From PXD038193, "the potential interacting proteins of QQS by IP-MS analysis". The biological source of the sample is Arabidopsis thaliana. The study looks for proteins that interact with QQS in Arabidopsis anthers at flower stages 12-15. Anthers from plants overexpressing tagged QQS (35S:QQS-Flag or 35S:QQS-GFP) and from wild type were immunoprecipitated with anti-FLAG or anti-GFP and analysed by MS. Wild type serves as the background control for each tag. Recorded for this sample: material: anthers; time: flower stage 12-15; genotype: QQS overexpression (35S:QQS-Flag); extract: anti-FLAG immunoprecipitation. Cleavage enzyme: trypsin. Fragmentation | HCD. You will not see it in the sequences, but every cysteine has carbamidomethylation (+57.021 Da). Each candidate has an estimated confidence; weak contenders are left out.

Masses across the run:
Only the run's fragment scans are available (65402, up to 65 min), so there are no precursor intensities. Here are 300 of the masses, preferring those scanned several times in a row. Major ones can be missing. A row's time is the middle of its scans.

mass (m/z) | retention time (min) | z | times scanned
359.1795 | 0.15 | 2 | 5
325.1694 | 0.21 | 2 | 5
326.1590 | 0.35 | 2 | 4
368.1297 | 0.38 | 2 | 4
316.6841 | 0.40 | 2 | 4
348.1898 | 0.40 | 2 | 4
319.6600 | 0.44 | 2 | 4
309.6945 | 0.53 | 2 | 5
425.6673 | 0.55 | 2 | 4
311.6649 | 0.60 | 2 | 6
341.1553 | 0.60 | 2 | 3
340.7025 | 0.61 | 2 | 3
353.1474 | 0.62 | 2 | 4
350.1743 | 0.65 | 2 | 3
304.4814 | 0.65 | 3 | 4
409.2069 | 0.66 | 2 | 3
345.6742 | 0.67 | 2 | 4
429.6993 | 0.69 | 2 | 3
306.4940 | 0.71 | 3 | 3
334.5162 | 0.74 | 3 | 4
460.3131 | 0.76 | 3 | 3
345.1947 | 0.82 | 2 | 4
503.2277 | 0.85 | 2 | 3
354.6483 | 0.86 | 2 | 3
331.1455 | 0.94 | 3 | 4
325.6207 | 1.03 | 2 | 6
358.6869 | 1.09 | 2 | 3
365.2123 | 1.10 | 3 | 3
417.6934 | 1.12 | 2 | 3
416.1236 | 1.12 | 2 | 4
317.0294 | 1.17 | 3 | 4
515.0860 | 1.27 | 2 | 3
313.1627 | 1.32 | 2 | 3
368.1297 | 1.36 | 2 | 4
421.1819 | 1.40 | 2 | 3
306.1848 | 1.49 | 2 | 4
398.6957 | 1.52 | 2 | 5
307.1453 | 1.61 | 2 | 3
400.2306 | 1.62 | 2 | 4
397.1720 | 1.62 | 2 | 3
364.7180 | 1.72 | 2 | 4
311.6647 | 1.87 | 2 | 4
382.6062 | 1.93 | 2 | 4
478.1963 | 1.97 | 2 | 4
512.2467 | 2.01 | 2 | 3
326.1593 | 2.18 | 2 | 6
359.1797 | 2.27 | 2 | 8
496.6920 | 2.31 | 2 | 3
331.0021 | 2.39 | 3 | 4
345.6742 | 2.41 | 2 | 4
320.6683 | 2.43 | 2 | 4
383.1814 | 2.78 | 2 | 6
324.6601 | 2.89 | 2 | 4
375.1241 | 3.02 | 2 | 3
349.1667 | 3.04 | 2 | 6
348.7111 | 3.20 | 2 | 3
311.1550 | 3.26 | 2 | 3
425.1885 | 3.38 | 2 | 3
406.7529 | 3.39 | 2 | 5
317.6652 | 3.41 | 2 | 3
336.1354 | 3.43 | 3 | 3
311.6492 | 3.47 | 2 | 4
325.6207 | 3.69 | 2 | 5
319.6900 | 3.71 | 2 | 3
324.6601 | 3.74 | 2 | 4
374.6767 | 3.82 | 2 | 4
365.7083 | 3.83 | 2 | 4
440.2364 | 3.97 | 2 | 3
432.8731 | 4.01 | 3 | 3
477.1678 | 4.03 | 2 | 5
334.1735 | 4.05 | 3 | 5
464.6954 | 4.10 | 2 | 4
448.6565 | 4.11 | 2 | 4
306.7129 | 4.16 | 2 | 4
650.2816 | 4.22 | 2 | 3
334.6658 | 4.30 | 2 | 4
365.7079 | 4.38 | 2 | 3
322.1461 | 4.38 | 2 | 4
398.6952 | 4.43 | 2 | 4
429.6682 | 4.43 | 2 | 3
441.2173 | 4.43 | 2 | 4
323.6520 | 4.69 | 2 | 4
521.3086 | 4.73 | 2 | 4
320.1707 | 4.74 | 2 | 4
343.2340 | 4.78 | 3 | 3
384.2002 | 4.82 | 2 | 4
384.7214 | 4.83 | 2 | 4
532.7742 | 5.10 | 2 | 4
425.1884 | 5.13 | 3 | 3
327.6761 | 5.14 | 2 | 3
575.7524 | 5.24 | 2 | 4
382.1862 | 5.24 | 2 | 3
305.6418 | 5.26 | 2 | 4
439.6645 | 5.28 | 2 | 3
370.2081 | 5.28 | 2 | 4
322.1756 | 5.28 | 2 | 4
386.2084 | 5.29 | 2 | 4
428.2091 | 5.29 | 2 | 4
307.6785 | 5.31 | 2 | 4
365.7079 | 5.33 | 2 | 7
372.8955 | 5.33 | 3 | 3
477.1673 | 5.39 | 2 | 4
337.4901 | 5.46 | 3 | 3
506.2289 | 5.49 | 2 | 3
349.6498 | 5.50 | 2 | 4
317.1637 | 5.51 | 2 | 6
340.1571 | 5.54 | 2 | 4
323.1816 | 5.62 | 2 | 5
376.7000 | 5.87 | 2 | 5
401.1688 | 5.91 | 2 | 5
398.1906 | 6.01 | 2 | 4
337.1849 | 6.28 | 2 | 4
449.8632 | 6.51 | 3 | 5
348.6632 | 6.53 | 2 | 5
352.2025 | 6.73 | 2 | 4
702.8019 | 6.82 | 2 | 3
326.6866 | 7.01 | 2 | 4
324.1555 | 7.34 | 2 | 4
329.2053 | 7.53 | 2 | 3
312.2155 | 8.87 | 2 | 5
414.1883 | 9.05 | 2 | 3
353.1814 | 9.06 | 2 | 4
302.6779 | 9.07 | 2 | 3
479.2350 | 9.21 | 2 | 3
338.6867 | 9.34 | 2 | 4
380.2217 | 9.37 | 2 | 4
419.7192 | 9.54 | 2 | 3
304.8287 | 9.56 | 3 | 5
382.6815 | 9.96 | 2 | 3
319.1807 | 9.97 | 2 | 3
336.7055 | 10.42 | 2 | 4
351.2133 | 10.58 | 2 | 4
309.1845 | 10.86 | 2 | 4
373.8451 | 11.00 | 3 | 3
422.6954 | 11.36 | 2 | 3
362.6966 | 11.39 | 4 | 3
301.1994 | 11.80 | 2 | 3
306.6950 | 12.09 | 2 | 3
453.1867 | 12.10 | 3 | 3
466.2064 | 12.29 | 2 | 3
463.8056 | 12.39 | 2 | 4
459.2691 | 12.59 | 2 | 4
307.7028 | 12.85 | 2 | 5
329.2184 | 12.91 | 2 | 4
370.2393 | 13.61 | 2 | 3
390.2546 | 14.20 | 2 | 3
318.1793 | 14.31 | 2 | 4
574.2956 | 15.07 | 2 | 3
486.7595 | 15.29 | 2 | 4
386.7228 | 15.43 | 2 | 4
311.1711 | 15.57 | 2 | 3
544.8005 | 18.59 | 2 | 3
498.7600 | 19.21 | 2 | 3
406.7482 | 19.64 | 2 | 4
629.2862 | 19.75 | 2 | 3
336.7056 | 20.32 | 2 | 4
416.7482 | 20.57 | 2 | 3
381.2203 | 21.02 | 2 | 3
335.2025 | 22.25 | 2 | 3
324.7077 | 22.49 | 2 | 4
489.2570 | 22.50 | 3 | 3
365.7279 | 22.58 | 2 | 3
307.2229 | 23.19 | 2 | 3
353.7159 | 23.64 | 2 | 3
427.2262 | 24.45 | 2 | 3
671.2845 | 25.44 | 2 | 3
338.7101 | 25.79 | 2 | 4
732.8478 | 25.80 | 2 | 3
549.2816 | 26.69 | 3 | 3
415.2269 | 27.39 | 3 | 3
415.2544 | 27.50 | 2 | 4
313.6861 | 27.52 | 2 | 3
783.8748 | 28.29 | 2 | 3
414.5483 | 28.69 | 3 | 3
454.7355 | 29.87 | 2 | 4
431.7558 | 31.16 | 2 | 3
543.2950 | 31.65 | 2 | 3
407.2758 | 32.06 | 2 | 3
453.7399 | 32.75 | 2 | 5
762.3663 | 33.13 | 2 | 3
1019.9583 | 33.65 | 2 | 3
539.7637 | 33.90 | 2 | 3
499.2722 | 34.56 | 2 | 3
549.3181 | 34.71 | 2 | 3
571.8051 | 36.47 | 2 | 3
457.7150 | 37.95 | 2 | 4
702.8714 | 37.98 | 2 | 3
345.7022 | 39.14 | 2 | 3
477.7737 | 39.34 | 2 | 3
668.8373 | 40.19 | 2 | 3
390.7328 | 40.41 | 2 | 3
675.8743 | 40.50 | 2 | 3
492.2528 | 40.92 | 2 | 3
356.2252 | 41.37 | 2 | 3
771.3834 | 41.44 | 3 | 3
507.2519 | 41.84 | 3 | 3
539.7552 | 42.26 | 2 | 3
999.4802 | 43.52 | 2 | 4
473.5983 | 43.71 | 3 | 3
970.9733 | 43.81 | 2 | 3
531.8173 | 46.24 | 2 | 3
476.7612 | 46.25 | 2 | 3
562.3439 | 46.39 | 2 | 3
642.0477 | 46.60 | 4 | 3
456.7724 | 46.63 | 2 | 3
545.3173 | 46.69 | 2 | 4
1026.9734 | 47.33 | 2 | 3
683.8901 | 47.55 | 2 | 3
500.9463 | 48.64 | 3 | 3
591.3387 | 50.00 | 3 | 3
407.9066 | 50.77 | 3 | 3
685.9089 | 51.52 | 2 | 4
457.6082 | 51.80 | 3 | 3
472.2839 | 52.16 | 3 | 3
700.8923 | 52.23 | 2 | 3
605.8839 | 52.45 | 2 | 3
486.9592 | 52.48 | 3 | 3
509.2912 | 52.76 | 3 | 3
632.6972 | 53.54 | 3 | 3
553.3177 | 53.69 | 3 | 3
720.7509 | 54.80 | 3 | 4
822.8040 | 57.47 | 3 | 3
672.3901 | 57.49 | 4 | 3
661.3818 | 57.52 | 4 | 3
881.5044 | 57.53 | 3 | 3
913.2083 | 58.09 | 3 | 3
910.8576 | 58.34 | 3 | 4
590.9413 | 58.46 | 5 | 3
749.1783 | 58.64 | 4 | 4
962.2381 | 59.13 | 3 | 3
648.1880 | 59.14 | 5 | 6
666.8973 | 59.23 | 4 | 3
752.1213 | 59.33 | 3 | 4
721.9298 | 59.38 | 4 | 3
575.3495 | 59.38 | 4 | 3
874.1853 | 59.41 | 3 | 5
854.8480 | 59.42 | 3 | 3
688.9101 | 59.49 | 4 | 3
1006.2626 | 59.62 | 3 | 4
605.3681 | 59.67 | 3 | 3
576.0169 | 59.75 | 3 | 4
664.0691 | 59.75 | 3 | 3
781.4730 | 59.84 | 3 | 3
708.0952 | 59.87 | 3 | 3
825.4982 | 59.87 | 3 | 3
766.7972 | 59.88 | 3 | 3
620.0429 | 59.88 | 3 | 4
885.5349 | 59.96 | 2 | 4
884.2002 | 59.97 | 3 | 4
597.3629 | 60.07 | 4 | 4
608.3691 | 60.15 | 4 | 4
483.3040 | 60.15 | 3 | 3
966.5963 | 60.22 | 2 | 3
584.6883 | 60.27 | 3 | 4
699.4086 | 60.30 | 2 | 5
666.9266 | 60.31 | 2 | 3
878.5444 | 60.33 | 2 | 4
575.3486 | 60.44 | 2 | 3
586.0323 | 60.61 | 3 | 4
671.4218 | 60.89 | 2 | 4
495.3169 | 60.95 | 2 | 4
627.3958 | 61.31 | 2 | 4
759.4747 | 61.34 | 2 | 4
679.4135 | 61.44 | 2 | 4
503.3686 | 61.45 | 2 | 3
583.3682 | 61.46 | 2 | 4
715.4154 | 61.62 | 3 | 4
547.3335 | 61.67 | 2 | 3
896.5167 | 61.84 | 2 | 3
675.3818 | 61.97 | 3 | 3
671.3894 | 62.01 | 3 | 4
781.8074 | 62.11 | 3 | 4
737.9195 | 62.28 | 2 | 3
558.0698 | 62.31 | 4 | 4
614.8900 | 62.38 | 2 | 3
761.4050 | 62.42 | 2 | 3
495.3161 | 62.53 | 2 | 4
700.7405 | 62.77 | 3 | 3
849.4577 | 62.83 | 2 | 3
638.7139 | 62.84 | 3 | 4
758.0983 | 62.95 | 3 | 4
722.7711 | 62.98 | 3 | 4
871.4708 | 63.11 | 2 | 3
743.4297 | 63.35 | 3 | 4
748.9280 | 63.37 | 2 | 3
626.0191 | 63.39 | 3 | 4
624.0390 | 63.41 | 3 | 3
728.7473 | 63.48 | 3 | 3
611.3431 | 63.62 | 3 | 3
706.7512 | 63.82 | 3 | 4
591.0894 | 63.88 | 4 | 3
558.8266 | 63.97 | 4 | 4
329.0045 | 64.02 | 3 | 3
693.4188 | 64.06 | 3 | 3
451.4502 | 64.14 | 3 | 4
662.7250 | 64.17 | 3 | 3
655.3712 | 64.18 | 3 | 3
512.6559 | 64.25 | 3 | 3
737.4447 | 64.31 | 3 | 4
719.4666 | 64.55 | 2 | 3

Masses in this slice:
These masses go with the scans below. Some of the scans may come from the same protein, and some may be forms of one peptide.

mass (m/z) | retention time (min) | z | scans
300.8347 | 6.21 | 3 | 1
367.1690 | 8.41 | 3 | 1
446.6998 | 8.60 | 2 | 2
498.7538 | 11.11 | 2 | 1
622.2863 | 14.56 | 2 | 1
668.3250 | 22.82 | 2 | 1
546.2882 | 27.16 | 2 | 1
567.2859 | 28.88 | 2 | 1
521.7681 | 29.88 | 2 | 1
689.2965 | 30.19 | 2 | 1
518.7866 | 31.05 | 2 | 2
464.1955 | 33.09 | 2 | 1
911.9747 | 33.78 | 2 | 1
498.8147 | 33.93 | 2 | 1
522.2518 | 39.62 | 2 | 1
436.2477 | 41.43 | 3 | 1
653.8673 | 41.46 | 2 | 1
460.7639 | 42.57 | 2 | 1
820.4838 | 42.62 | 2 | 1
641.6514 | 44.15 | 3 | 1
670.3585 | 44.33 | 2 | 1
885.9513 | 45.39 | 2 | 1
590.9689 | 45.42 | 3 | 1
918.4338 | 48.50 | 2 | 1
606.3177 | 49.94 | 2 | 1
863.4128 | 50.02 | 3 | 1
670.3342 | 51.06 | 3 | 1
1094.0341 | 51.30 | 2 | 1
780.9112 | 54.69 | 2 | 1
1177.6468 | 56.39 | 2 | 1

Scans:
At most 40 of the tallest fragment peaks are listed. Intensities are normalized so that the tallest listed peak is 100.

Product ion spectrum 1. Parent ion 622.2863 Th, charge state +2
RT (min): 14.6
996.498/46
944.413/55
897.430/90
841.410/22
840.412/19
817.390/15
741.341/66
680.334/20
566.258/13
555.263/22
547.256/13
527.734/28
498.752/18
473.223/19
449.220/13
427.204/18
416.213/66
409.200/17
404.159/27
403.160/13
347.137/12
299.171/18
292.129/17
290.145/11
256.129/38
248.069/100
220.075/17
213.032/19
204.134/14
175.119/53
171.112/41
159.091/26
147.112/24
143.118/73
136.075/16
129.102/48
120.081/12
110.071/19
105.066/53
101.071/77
Shortlist:
1. SCVGVWQHDR: 99%
Source protein: Heat shock 70 kDa protein 1 (HSP70-1, P22953) (or a close relative)
Identified fragments: {"101.071": "Imm-Q", "110.071": "Imm-H", "159.091": "Imm-W", "175.119": "y1", "220.075": "a2", "248.069": "b2", "290.145": "y2", "347.137": "b3", "404.159": "b4", "427.204": "y3", "449.220": "y7++", "498.752": "y8++", "555.263": "y4", "741.341": "y5", "840.412": "y6", "897.430": "y7", "996.498": "y8"}

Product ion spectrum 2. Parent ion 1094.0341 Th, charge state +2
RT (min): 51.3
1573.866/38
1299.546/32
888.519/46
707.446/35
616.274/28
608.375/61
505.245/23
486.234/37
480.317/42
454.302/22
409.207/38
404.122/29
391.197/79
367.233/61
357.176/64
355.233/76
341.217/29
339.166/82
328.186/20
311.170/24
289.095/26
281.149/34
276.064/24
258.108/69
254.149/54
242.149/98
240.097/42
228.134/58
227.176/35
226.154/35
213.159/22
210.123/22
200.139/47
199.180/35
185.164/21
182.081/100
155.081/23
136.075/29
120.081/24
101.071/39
Shortlist:
1. EQVFSTYSDNQPGVLIQVY: 90%
Source protein: Heat shock 70 kDa protein 1 (HSP70-1, P22953) (or a close relative)
Identified fragments: {"101.071": "Imm-Q", "120.081": "Imm-F", "136.075": "Imm-Y", "182.081": "y1", "240.097": "b2-H2O", "254.149": "int. PGV", "258.108": "b2", "281.149": "y2", "339.166": "b3-H2O", "341.217": "int. IQV", "355.233": "int. LIQ", "357.176": "b3", "367.233": "int. PGVL", "391.197": "y3-H2O", "409.207": "y3", "454.302": "int. VLIQ", "480.317": "int. PGVLI", "486.234": "b4-H2O", "608.375": "int. PGVLIQ", "888.519": "y8", "1299.546": "b11"}

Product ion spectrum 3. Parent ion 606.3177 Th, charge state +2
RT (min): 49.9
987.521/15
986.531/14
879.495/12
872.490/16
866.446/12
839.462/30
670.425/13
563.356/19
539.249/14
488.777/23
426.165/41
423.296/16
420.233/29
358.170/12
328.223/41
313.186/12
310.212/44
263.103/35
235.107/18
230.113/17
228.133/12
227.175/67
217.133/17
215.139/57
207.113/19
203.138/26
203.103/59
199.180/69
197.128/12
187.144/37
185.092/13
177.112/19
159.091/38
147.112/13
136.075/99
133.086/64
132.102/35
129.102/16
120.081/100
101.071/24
Shortlist:
1. FDYILTQQAL: 99%
Source protein: Ketol-acid reductoisomerase, chloroplastic (At3g58610, Q05758)
Identified fragments: {"101.071": "Imm-Q", "120.081": "Imm-F", "132.102": "y1", "136.075": "Imm-Y", "203.138": "y2", "235.107": "a2", "263.103": "b2", "310.212": "int. ILT-H2O", "313.186": "y3-H2O", "328.223": "int. ILT", "358.170": "int. TQQ", "426.165": "b3", "539.249": "b4"}

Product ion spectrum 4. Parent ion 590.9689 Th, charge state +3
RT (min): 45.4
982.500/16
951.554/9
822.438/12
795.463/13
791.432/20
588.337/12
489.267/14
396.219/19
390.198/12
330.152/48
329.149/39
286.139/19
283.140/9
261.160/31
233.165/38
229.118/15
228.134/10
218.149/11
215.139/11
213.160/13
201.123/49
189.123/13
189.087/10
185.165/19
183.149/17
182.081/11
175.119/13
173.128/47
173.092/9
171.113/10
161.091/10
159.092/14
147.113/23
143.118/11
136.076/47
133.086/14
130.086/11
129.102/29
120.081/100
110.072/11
Shortlist:
1. TSPGQTYTLSFVVGDAK: 99%
Source protein: F17A17.37 protein (ATHA2-1, Q9SFB1)
Identified fragments: {"120.081": "Imm-F", "129.102": "y1-H2O", "130.086": "y1-NH3", "136.076": "Imm-Y", "147.113": "y1", "161.091": "a2", "189.087": "b2", "201.123": "y2-NH3", "218.149": "y2", "283.140": "int. PGQ", "286.139": "b3", "390.198": "y4", "489.267": "y5", "588.337": "y6", "822.438": "y8"}

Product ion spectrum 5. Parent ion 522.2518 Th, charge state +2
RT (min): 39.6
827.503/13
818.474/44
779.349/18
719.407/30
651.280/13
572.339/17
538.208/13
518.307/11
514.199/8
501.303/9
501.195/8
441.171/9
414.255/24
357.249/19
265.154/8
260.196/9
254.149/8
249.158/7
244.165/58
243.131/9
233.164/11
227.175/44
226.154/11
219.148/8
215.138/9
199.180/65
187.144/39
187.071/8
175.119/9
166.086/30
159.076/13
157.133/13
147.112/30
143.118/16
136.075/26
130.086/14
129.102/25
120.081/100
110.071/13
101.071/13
Shortlist: none found

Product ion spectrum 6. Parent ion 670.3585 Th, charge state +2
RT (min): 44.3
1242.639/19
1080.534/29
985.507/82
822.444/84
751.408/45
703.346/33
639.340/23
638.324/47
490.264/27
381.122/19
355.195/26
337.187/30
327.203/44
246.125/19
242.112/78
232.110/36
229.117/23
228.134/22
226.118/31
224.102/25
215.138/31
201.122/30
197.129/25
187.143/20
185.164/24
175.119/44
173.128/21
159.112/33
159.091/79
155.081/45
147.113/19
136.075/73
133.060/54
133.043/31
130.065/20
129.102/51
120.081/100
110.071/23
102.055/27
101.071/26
Shortlist:
1. PGSLYALTFGASR: 90%
Source protein: F17A17.37 protein (ATHA2-1, Q9SFB1)
Identified fragments: {"120.081": "Imm-F", "136.075": "Imm-Y", "155.081": "b2", "173.128": "int. SL-CO", "175.119": "y1", "187.143": "int. LT-CO", "197.129": "int. LT-H2O", "201.122": "int. SL", "215.138": "int. LT", "224.102": "b3-H2O", "242.112": "b3", "327.203": "a4", "337.187": "b4-H2O", "355.195": "b4", "638.324": "y6", "751.408": "y7", "822.444": "y8", "985.507": "y9", "1242.639": "y12"}

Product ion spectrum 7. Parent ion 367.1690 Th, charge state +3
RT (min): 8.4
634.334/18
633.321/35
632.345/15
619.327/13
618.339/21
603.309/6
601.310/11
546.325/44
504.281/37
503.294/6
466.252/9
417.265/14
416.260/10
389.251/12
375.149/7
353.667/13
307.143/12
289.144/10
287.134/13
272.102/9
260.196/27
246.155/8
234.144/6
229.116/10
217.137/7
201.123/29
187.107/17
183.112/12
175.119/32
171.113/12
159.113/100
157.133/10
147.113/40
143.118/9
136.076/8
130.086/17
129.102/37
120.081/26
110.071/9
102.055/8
Shortlist:
1. NGGFEEGPHR: 60%
Source protein: F17A17.37 protein (ATHA2-1, Q9SFB1), if the peptide is right
Identified fragments: {"102.055": "Imm-E", "110.071": "Imm-H", "120.081": "Imm-F", "175.119": "y1", "289.144": "y5-H2O++", "353.667": "y6-H2O++", "466.252": "y4"}

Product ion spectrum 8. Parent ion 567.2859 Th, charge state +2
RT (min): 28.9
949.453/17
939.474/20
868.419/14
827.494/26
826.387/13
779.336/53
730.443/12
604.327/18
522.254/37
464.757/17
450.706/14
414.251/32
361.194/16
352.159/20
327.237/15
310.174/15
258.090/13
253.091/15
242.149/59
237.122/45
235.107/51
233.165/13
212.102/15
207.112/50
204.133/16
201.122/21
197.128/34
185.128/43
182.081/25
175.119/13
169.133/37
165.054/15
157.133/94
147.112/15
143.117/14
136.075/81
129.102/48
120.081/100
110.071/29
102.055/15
Shortlist:
1. AIGLPCPDYK: 99%
Source protein: hypothetical protein (At5g44730, A0A178UJ81)
Identified fragments: {"129.102": "y1-H2O", "136.075": "Imm-Y", "147.112": "y1", "157.133": "a2", "185.128": "b2", "242.149": "b3", "310.174": "y2", "522.254": "y4", "779.336": "y6"}

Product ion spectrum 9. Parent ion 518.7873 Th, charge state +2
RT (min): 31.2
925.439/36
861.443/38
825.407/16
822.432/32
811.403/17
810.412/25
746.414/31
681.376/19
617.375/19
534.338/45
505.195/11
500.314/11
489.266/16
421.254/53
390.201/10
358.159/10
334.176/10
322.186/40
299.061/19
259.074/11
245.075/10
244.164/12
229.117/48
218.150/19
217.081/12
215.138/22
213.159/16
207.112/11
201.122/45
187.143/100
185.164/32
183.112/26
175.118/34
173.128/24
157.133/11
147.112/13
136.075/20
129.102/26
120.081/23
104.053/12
Against scan 4, this peptide measures about 734.32 Da lighter. Shared peaks include scan 4's y1, y2, y4, y5 and y8.
Shortlist:
1. TLSFVVGDAK: 99%
Source protein: F17A17.37 protein (ATHA2-1, Q9SFB1)
Identified fragments: {"120.081": "Imm-F", "129.102": "y1-H2O", "147.112": "y1", "187.143": "a2", "201.122": "y2-NH3", "215.138": "b2", "218.150": "y2", "334.176": "int. SFV", "390.201": "y4", "489.266": "y5", "822.432": "y8"}

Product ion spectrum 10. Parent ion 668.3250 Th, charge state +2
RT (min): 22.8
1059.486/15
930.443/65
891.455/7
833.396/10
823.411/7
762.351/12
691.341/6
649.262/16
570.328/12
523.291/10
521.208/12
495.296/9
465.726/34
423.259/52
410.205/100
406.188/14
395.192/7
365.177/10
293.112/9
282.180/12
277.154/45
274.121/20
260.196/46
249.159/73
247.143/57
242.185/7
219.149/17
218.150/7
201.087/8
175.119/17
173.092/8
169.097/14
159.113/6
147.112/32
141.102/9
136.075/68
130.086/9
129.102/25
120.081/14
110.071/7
Shortlist:
1. IYEPALQDCAR: 99%
Source protein: Glyoxal oxidase-related protein (At5g19580, F4K172)
Identified fragments: {"136.075": "Imm-Y", "141.102": "int. PA-CO", "169.097": "int. PA", "175.119": "y1", "249.159": "a2", "277.154": "b2", "282.180": "int. PAL", "293.112": "int. YE", "406.188": "y3", "465.726": "y8++", "521.208": "y4", "649.262": "y5", "762.351": "y6", "833.396": "y7", "930.443": "b8", "1059.486": "y9"}

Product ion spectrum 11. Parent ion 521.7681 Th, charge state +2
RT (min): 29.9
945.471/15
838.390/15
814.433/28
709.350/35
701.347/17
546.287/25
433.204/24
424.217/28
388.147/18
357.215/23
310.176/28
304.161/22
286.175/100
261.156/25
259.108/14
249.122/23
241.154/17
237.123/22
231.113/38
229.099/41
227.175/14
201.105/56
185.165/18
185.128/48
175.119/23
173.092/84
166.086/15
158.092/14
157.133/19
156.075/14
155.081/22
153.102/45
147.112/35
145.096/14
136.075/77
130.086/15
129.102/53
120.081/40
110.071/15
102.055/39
Shortlist:
1. PMIYVEYK: 99%
Source protein: Heat shock 70 kDa protein 1 (HSP70-1, P22953)
Identified fragments: {"102.055": "Imm-E", "129.102": "y1-H2O", "130.086": "y1-NH3", "136.075": "Imm-Y", "147.112": "y1", "201.105": "a2", "229.099": "b2", "310.176": "y2", "701.347": "y5", "814.433": "y6", "945.471": "y7"}

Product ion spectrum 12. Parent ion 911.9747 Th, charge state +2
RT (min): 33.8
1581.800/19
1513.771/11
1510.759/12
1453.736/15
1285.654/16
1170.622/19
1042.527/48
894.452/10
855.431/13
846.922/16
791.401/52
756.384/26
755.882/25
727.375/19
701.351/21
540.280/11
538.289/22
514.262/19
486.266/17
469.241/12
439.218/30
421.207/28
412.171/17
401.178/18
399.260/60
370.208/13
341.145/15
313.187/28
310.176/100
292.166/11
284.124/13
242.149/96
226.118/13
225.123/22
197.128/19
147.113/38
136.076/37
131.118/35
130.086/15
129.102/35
Relative to scan 11, the neutral mass is about 780.41 Da heavier. The peaks in common include that scan's y1, y2 and y5.
Shortlist:
1. IQAGPADKPMIYVEYK: 99%
Source protein: Heat shock 70 kDa protein 1 (HSP70-1, P22953)
Identified fragments: {"129.102": "y1-H2O", "130.086": "y1-NH3", "136.076": "Imm-Y", "147.113": "y1", "225.123": "b2-NH3", "226.118": "int. AGP", "242.149": "b2", "284.124": "int. PAD", "292.166": "y2-H2O", "310.176": "y2", "313.187": "b3", "341.145": "int. GPAD", "370.208": "b4", "421.207": "y3-H2O", "439.218": "y3", "701.351": "y5", "727.375": "y12++", "755.882": "y13++", "756.384": "y13++ iso1", "791.401": "y14++", "846.922": "y15-NH3++", "855.431": "y15++", "1042.527": "y8", "1170.622": "y9", "1285.654": "b12", "1453.736": "y12", "1510.759": "y13", "1513.771": "b14", "1581.800": "y14"}

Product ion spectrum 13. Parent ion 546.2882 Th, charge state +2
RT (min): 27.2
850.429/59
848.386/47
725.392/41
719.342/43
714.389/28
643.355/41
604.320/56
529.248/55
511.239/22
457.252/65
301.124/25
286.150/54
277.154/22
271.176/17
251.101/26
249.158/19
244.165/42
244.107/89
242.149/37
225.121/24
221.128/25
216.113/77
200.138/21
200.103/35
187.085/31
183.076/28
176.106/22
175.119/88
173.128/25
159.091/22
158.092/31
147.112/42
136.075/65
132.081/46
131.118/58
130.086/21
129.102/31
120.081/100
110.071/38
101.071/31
Shortlist:
1. LQSSGLDFPK: 60%
Source protein: Ketol-acid reductoisomerase, chloroplastic (At3g58610, Q05758), if the peptide is right
Identified fragments: {"101.071": "Imm-Q", "120.081": "Imm-F", "129.102": "y1-H2O", "130.086": "y1-NH3", "147.112": "y1", "225.121": "b2-NH3", "242.149": "b2", "244.165": "y2", "850.429": "y8"}

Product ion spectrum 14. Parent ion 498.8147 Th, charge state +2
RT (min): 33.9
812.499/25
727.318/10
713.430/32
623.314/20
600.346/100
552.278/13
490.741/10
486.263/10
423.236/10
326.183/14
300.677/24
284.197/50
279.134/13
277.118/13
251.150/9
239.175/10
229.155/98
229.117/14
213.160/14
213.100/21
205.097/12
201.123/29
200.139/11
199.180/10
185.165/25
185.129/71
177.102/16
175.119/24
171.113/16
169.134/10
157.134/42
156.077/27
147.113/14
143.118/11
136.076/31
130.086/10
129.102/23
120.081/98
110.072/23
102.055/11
Shortlist:
1. ALVLPSQIR: 95%
Source protein: Phosphatidylinositol 3,4,5-trisphosphate 3-phosphatase and protein-tyrosine-phosphatase PTEN2B (PTEN2B, Q8H106)
Identified fragments: {"157.134": "a2", "175.119": "y1", "185.129": "b2", "284.197": "b3", "300.677": "y5++", "486.263": "y4-NH3", "600.346": "y5", "713.430": "y6", "812.499": "y7"}

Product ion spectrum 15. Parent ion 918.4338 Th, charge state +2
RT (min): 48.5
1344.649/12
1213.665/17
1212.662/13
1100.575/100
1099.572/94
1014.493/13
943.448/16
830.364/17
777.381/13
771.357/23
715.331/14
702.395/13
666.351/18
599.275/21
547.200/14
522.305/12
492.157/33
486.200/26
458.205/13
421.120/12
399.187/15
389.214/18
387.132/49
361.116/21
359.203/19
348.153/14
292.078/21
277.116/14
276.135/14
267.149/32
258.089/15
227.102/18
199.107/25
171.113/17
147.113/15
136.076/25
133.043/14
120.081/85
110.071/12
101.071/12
Shortlist:
1. FFPTAEEAIDYYNQK: 90%
Source protein: Phosphatidylinositol 3,4,5-trisphosphate 3-phosphatase and protein-tyrosine-phosphatase PTEN2B (PTEN2B, Q8H106)
Identified fragments: {"101.071": "Imm-Q", "120.081": "Imm-F", "136.076": "Imm-Y", "147.113": "y1", "267.149": "a2", "389.214": "y3", "399.187": "int. PTAE", "715.331": "y5", "771.357": "y13++", "830.364": "y6", "943.448": "y7", "1014.493": "y8"}

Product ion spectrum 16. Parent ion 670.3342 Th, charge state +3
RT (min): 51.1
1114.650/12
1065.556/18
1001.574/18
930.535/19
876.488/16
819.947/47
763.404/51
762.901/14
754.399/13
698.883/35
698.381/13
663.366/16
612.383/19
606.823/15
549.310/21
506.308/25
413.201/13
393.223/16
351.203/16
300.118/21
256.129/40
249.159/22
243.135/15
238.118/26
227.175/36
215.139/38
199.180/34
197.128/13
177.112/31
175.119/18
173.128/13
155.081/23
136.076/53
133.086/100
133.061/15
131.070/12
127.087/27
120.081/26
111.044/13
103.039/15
Shortlist:
1. EIPSDIVYEDENVLAFR: 90%
Source protein: F28K20.9 protein (F28K20.9, Q9SA09)
Identified fragments: {"120.081": "Imm-F", "136.076": "Imm-Y", "175.119": "y1", "215.139": "a2", "243.135": "b2", "300.118": "int. PSD", "393.223": "y3", "413.201": "int. IPSD", "506.308": "y4", "754.399": "b7"}

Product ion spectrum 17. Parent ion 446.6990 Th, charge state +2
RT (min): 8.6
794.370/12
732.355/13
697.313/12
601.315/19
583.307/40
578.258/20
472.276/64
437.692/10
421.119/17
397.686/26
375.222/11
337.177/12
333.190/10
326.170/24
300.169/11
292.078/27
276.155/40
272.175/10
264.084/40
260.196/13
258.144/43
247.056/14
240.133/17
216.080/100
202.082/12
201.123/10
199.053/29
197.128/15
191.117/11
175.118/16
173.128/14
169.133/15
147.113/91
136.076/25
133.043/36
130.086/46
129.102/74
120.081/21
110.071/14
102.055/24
Shortlist:
1. CMEPVEK: 99%
Source protein: Heat shock 70 kDa protein 1 (HSP70-1, P22953) (or a close relative)
Identified fragments: {"102.055": "Imm-E", "129.102": "y1-H2O", "130.086": "y1-NH3", "133.043": "a1", "147.113": "y1", "169.133": "int. PV-CO", "197.128": "int. PV", "258.144": "y2-H2O", "264.084": "a2", "276.155": "y2", "292.078": "b2", "326.170": "int. EPV", "375.222": "y3", "421.119": "b3", "437.692": "prec-H2O++", "472.276": "y4", "583.307": "y5-H2O", "601.315": "y5", "732.355": "y6"}

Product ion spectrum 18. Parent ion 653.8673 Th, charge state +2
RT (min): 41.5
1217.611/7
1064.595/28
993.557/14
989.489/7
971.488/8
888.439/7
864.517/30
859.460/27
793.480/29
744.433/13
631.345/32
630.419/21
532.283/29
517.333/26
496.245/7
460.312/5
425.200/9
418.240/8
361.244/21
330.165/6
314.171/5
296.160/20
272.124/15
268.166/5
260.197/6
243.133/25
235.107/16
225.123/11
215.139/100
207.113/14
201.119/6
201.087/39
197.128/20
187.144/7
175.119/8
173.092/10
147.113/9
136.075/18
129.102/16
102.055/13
Shortlist:
1. EIAEAYLGVTIK: 99%
Source protein: Heat shock 70 kDa protein 1 (HSP70-1, P22953)
Identified fragments: {"102.055": "a1", "129.102": "y1-H2O", "136.075": "Imm-Y", "147.113": "y1", "173.092": "int. AE-CO", "201.087": "int. AE", "215.139": "a2", "225.123": "b2-H2O", "243.133": "b2", "260.197": "y2", "272.124": "int. AEA", "296.160": "b3-H2O", "314.171": "b3", "361.244": "y3", "425.200": "b4-H2O", "460.312": "y4", "496.245": "b5-H2O", "517.333": "y5", "630.419": "y6", "793.480": "y7", "864.517": "y8", "993.557": "y9", "1064.595": "y10"}
Looks chimeric with: YALKPDAETLDIVNTAAR (3+), giving y1 175.119, b2 235.107, y4 418.240, y5 532.283, y7 744.433, y8 859.460, b8 888.439, b9 989.489

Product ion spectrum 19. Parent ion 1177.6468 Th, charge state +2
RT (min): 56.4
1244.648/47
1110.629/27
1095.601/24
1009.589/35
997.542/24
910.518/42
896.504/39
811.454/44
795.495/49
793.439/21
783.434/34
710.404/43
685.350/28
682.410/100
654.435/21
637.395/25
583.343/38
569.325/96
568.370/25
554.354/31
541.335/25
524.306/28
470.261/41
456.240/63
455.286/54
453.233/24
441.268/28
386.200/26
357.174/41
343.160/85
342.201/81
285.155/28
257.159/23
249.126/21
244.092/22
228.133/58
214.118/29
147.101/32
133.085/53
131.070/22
Shortlist:
1. VQDLLLLDVTPLSLGLETAGGVM: 90%
Source protein: Heat shock 70 kDa protein 1 (HSP70-1, P22953) (or a close relative)
Identified fragments: {"214.118": "int. GGV", "228.133": "b2", "249.126": "y2", "285.155": "int. AGGV", "342.201": "int. DLL", "343.160": "b3", "357.174": "int. QDL", "441.268": "int. LLDV", "455.286": "int. DLLL", "456.240": "b4", "470.261": "int. QDLL", "569.325": "b5", "682.410": "b6", "795.495": "b7", "910.518": "b8", "1009.589": "b9", "1110.629": "b10", "1244.648": "y13"}

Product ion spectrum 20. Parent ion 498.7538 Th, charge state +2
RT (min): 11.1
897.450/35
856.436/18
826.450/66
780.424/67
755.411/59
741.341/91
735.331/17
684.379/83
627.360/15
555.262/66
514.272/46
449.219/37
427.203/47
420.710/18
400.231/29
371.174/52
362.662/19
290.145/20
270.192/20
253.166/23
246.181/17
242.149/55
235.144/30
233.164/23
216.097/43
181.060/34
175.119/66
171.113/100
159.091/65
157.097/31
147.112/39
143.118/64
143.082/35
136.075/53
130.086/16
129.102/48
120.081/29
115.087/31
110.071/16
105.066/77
Against scan 1, the neutral mass is about 247.06 Da lighter. The peaks in common include scan 1's y1, y2, y3, y4, y5 and y7++. Moved by the same mass: scan 1's b4 to 157.097 (b2 here).
Shortlist:
1. VGVWQHDR: 99%
Source protein: Heat shock 70 kDa protein 1 (HSP70-1, P22953) (or a close relative)
Identified fragments: {"110.071": "Imm-H", "129.102": "a2", "157.097": "b2", "159.091": "Imm-W", "175.119": "y1", "290.145": "y2", "362.662": "y5-NH3++", "371.174": "y5++", "420.710": "y6++", "427.203": "y3", "449.219": "y7++", "555.262": "y4", "741.341": "y5"}

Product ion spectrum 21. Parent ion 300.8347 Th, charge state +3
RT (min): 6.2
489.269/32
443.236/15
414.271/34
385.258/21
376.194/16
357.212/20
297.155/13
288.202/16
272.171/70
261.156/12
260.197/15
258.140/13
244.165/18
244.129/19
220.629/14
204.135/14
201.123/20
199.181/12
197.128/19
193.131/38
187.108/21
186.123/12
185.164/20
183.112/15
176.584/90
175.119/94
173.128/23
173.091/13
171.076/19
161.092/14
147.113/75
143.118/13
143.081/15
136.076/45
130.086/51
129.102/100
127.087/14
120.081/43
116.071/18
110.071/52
Shortlist:
1. KDITGNPR: 99%
Source protein: Heat shock 70 kDa protein 1 (HSP70-1, P22953) (or a close relative)
Identified fragments: {"175.119": "y1", "220.629": "b4-H2O++", "244.129": "b2", "272.171": "y2", "357.212": "b3", "443.236": "y4"}

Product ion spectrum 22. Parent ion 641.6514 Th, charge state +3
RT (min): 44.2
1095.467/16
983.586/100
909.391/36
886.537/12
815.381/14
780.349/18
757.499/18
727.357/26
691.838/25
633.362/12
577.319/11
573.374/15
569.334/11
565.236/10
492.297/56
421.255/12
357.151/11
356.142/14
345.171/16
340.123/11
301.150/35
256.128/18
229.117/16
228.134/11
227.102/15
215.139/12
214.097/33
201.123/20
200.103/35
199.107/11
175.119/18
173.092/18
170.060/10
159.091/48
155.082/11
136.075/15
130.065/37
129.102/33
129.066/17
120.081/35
Shortlist:
1. AGNNIAPEEVLHIGDSMR: 90%
Source protein: hypothetical protein (At5g44730, A0A178UJ81)
Identified fragments: {"129.066": "b2", "175.119": "y1", "340.123": "b4-NH3", "357.151": "b4", "565.236": "y5", "691.838": "y12++", "727.357": "y13++", "815.381": "y7"}
Looks chimeric with: GAATPEALSVVLR (2+), giving b3 200.103, b4 301.150, y5 573.374, y8 886.537, y9 983.586

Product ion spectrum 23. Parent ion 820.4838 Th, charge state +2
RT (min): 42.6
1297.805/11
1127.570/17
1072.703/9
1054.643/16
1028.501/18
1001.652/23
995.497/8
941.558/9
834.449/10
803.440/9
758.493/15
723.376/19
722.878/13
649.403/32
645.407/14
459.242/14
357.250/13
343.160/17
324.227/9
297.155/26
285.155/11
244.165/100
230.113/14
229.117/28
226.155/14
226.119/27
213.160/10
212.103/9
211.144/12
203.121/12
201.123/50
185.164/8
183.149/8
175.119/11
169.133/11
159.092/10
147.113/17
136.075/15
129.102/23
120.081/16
Shortlist:
1. DINPQAPVHVLVIPK: 99%
Source protein: F28K20.9 protein (F28K20.9, Q9SA09)
Identified fragments: {"129.102": "y1-H2O", "147.113": "y1", "183.149": "int. IP-CO", "185.164": "int. VL-CO", "201.123": "a2", "211.144": "int. IP", "212.103": "int. NP", "213.160": "int. VL", "226.119": "int. PQ", "226.155": "y2-H2O", "229.117": "b2", "244.165": "y2", "297.155": "int. PQA", "343.160": "b3", "357.250": "y3", "645.407": "int. PVHVLV", "649.403": "y12++", "1001.652": "y9", "1072.703": "y10", "1297.805": "y12"}

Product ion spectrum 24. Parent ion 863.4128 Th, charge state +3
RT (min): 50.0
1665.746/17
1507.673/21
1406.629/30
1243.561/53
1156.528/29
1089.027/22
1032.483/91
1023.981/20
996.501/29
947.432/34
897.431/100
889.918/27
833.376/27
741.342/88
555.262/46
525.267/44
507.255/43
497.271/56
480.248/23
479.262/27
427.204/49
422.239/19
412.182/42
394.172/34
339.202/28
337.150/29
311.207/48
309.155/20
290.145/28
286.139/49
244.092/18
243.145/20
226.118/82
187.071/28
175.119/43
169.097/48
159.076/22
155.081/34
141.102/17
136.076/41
Relative to scan 1, the neutral mass is about 1344.66 Da heavier. Recurring here: that scan's y1, y2, y3, y4, y5, y7 and y8.
Shortlist:
1. GEGPAIGIDLGTTYSCVGVWQHDR: 99%
Source protein: Heat shock 70 kDa protein 1 (HSP70-1, P22953) (or a close relative)
Identified fragments: {"136.076": "Imm-Y", "141.102": "int. PA-CO", "155.081": "int. GP", "159.076": "a2", "169.097": "int. PA", "175.119": "y1", "187.071": "b2", "226.118": "int. GPA", "244.092": "b3", "286.139": "int. GID", "290.145": "y2", "339.202": "int. GPAI", "394.172": "b5-H2O", "412.182": "b5", "427.204": "y3", "497.271": "a6", "507.255": "b6-H2O", "525.267": "b6", "555.262": "y4", "741.342": "y5", "833.376": "y14++", "889.918": "y15++", "897.431": "y7", "947.432": "y16++", "996.501": "y8", "1032.483": "y18++", "1089.027": "y19++", "1156.528": "y9", "1243.561": "y10", "1406.629": "y11", "1507.673": "y12", "1665.746": "y14"}

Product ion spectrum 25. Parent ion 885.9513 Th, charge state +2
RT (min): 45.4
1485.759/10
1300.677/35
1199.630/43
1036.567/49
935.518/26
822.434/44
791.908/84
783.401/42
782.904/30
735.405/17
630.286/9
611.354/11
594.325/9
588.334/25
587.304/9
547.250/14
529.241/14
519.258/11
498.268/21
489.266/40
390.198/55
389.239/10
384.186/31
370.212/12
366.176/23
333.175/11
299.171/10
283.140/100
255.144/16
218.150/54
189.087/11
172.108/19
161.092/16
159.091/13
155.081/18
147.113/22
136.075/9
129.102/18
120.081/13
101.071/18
Same neutral mass as scan 4, in a different charge state and at about the same time. Shared peaks include that scan's b2, y1, y2, y4, y5, y6 and y8.
Shortlist:
1. TSPGQTYTLSFVVGDAK: 99%
Source protein: F17A17.37 protein (ATHA2-1, Q9SFB1)
Identified fragments: {"101.071": "Imm-Q", "120.081": "Imm-F", "129.102": "y1-H2O", "136.075": "Imm-Y", "147.113": "y1", "155.081": "int. PG", "161.092": "a2", "189.087": "b2", "218.150": "y2", "283.140": "int. PGQ", "333.175": "y3", "384.186": "int. PGQT", "390.198": "y4", "489.266": "y5", "547.250": "int. PGQTY", "588.334": "y6", "735.405": "y7", "782.904": "y15-H2O++", "783.401": "y15-NH3++", "791.908": "y15++", "822.434": "y8", "935.518": "y9", "1036.567": "y10", "1199.630": "y11", "1300.677": "y12", "1485.759": "y14"}

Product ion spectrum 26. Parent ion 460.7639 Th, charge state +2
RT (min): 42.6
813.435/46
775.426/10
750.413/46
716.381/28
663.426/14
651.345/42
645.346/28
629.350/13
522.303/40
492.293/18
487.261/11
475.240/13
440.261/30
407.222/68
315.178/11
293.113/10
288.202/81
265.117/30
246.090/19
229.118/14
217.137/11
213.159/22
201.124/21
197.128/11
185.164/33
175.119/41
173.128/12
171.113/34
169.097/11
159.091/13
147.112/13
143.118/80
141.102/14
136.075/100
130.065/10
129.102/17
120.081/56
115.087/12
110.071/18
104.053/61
Shortlist:
1. GIVESLFR: 98%
Source protein: Ketol-acid reductoisomerase, chloroplastic (At3g58610, Q05758)
Identified fragments: {"120.081": "Imm-F", "143.118": "a2", "171.113": "b2", "175.119": "y1", "522.303": "y4", "651.345": "y5", "750.413": "y6"}

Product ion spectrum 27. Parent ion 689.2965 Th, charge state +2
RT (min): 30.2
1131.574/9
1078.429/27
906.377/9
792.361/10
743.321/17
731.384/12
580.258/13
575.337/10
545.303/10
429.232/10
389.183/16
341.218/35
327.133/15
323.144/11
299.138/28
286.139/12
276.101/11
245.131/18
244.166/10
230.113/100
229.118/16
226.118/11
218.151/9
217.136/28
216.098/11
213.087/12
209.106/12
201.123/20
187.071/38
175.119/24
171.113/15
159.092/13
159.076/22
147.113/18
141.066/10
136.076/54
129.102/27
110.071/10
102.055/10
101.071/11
Shortlist:
1. GELGDYYCMAAK: 99%
Source protein: hypothetical protein (At5g44730, A0A178UJ81)
Identified fragments: {"102.055": "Imm-E", "129.102": "y1-H2O", "136.076": "Imm-Y", "147.113": "y1", "159.076": "a2", "187.071": "b2", "201.123": "y2-NH3", "218.151": "y2", "286.139": "int. LGD", "580.258": "y5", "743.321": "y6", "906.377": "y7", "1078.429": "y9"}

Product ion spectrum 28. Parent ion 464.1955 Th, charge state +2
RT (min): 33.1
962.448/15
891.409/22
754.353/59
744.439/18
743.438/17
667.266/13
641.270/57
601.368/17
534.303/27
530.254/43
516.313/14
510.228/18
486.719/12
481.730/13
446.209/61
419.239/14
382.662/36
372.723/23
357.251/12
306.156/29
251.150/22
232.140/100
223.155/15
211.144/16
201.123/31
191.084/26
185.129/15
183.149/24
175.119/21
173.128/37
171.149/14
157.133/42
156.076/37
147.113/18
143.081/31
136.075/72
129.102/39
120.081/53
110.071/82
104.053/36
Shortlist:
1. YPCFGFH: 60%
Source protein: hypothetical protein (At5g44730, A0A178UJ81), if the peptide is right
Identified fragments: {"110.071": "Imm-H", "120.081": "Imm-F", "136.075": "Imm-Y", "156.076": "y1", "382.662": "y6++", "667.266": "y5"}

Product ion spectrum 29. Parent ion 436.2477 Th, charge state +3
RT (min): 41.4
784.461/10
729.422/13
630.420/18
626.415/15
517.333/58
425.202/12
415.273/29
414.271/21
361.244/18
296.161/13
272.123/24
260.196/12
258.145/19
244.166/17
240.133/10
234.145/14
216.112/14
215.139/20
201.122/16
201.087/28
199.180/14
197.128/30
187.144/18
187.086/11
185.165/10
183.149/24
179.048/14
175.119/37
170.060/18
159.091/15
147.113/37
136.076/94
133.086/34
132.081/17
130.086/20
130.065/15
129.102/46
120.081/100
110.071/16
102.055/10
Same neutral mass as scan 18, at another charge and at about the same time. The peaks in common include scan 18's y1, y2, y3, y5 and y6.
Shortlist:
1. EIAEAYLGVTIK: 90%
Source protein: Heat shock 70 kDa protein 1 (HSP70-1, P22953)
Identified fragments: {"102.055": "a1", "129.102": "y1-H2O", "130.086": "y1-NH3", "136.076": "Imm-Y", "147.113": "y1", "215.139": "a2", "240.133": "int. GVT-H2O", "258.145": "int. GVT", "260.196": "y2", "272.123": "int. AEA", "296.161": "b3-H2O", "361.244": "y3", "425.202": "b4-H2O", "517.333": "y5", "630.420": "y6"}

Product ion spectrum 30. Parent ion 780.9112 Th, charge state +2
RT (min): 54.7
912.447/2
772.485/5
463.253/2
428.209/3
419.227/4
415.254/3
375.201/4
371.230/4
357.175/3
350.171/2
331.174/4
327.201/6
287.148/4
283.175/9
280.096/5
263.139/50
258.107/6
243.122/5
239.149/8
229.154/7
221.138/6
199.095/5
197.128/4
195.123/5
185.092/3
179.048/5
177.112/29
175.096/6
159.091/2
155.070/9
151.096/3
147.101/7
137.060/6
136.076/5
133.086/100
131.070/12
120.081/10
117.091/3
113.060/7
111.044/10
Shortlist:
1. AADVALGWSVALGSPF: 70%
Source protein: Ketol-acid reductoisomerase, chloroplastic (At3g58610, Q05758), if the peptide is right
Identified fragments: {"120.081": "Imm-F", "159.091": "Imm-W", "258.107": "b3", "263.139": "y2", "350.171": "y3", "357.175": "b4", "371.230": "int. SVAL", "428.209": "b5"}

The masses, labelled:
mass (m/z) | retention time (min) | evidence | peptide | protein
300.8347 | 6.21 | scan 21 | KDITGNPR | HSP70-1 (or a close relative)
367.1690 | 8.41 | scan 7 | NGGFEEGPHR (uncertain) | ATHA2-1, if the peptide is right
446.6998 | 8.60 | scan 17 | CMEPVEK | HSP70-1 (or a close relative)
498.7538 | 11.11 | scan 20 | VGVWQHDR | HSP70-1 (or a close relative)
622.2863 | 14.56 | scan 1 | SCVGVWQHDR | HSP70-1 (or a close relative)
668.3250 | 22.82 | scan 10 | IYEPALQDCAR | Glyoxal oxidase-related protein (F4K172)
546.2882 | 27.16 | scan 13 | LQSSGLDFPK (uncertain) | At3g58610, if the peptide is right
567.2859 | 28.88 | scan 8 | AIGLPCPDYK | hypothetical protein (A0A178UJ81)
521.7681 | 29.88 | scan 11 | PMIYVEYK | HSP70-1
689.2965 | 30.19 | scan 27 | GELGDYYCMAAK | hypothetical protein (A0A178UJ81)
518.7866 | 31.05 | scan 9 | TLSFVVGDAK | ATHA2-1
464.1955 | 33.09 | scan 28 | YPCFGFH (uncertain) | hypothetical protein (A0A178UJ81), if the peptide is right
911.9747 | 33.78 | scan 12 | IQAGPADKPMIYVEYK | HSP70-1
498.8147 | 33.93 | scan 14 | ALVLPSQIR | PTEN2B
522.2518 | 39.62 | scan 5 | unknown | -
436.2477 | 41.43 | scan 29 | EIAEAYLGVTIK | HSP70-1
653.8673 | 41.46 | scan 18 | EIAEAYLGVTIK | HSP70-1
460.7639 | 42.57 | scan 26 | GIVESLFR | At3g58610
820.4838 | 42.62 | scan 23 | DINPQAPVHVLVIPK | F28K20.9
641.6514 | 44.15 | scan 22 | AGNNIAPEEVLHIGDSMR | hypothetical protein (A0A178UJ81)
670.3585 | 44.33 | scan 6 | PGSLYALTFGASR | ATHA2-1
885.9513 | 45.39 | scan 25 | TSPGQTYTLSFVVGDAK | ATHA2-1
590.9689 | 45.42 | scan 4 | TSPGQTYTLSFVVGDAK | ATHA2-1
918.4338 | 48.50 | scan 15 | FFPTAEEAIDYYNQK | PTEN2B
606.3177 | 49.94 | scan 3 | FDYILTQQAL | At3g58610
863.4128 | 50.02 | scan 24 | GEGPAIGIDLGTTYSCVGVWQHDR | HSP70-1 (or a close relative)
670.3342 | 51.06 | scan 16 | EIPSDIVYEDENVLAFR | F28K20.9
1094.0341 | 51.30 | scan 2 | EQVFSTYSDNQPGVLIQVY | HSP70-1 (or a close relative)
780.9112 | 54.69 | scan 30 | AADVALGWSVALGSPF (uncertain) | At3g58610, if the peptide is right
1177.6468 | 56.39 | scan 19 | VQDLLLLDVTPLSLGLETAGGVM | HSP70-1 (or a close relative)

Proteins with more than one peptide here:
- Scans 1, 2, 11, 12, 17, 18, 19, 20, 21, 24 and 29: 10 peptides of Heat shock 70 kDa protein 1 (HSP70-1, P22953). These scans cover residues 5-28, 97-112, 133-144, 257-264, 319-325, 394-416 and 431-449 of its 651 residues. 7 of the peptides could also come from a close relative.
- Scans 3 and 26: 2 peptides of Ketol-acid reductoisomerase, chloroplastic (At3g58610, Q05758). These scans cover residues 323-330 and 526-535 of its 591 residues. Scans 13 and 30 may belong here too.
- Scans 4, 6, 9 and 25: 3 peptides of F17A17.37 protein (ATHA2-1, Q9SFB1). These scans cover residues 102-114 and 272-288 of its 365 residues. Scan 7 may belong here too.
- Scans 8, 22 and 27: 3 peptides of hypothetical protein (At5g44730, A0A178UJ81). These scans cover residues 25-46 and 186-203 of its 255 residues. Scan 28 may belong here too.
- Scans 14 and 15: 2 peptides of Phosphatidylinositol 3,4,5-trisphosphate 3-phosphatase and protein-tyrosine-phosphatase PTEN2B (PTEN2B, Q8H106). These scans cover residues 327-341 and 348-356 of its 632 residues.
- Scans 16 and 23: 2 peptides of F28K20.9 protein (F28K20.9, Q9SA09). These scans cover residues 85-116 of its 214 residues.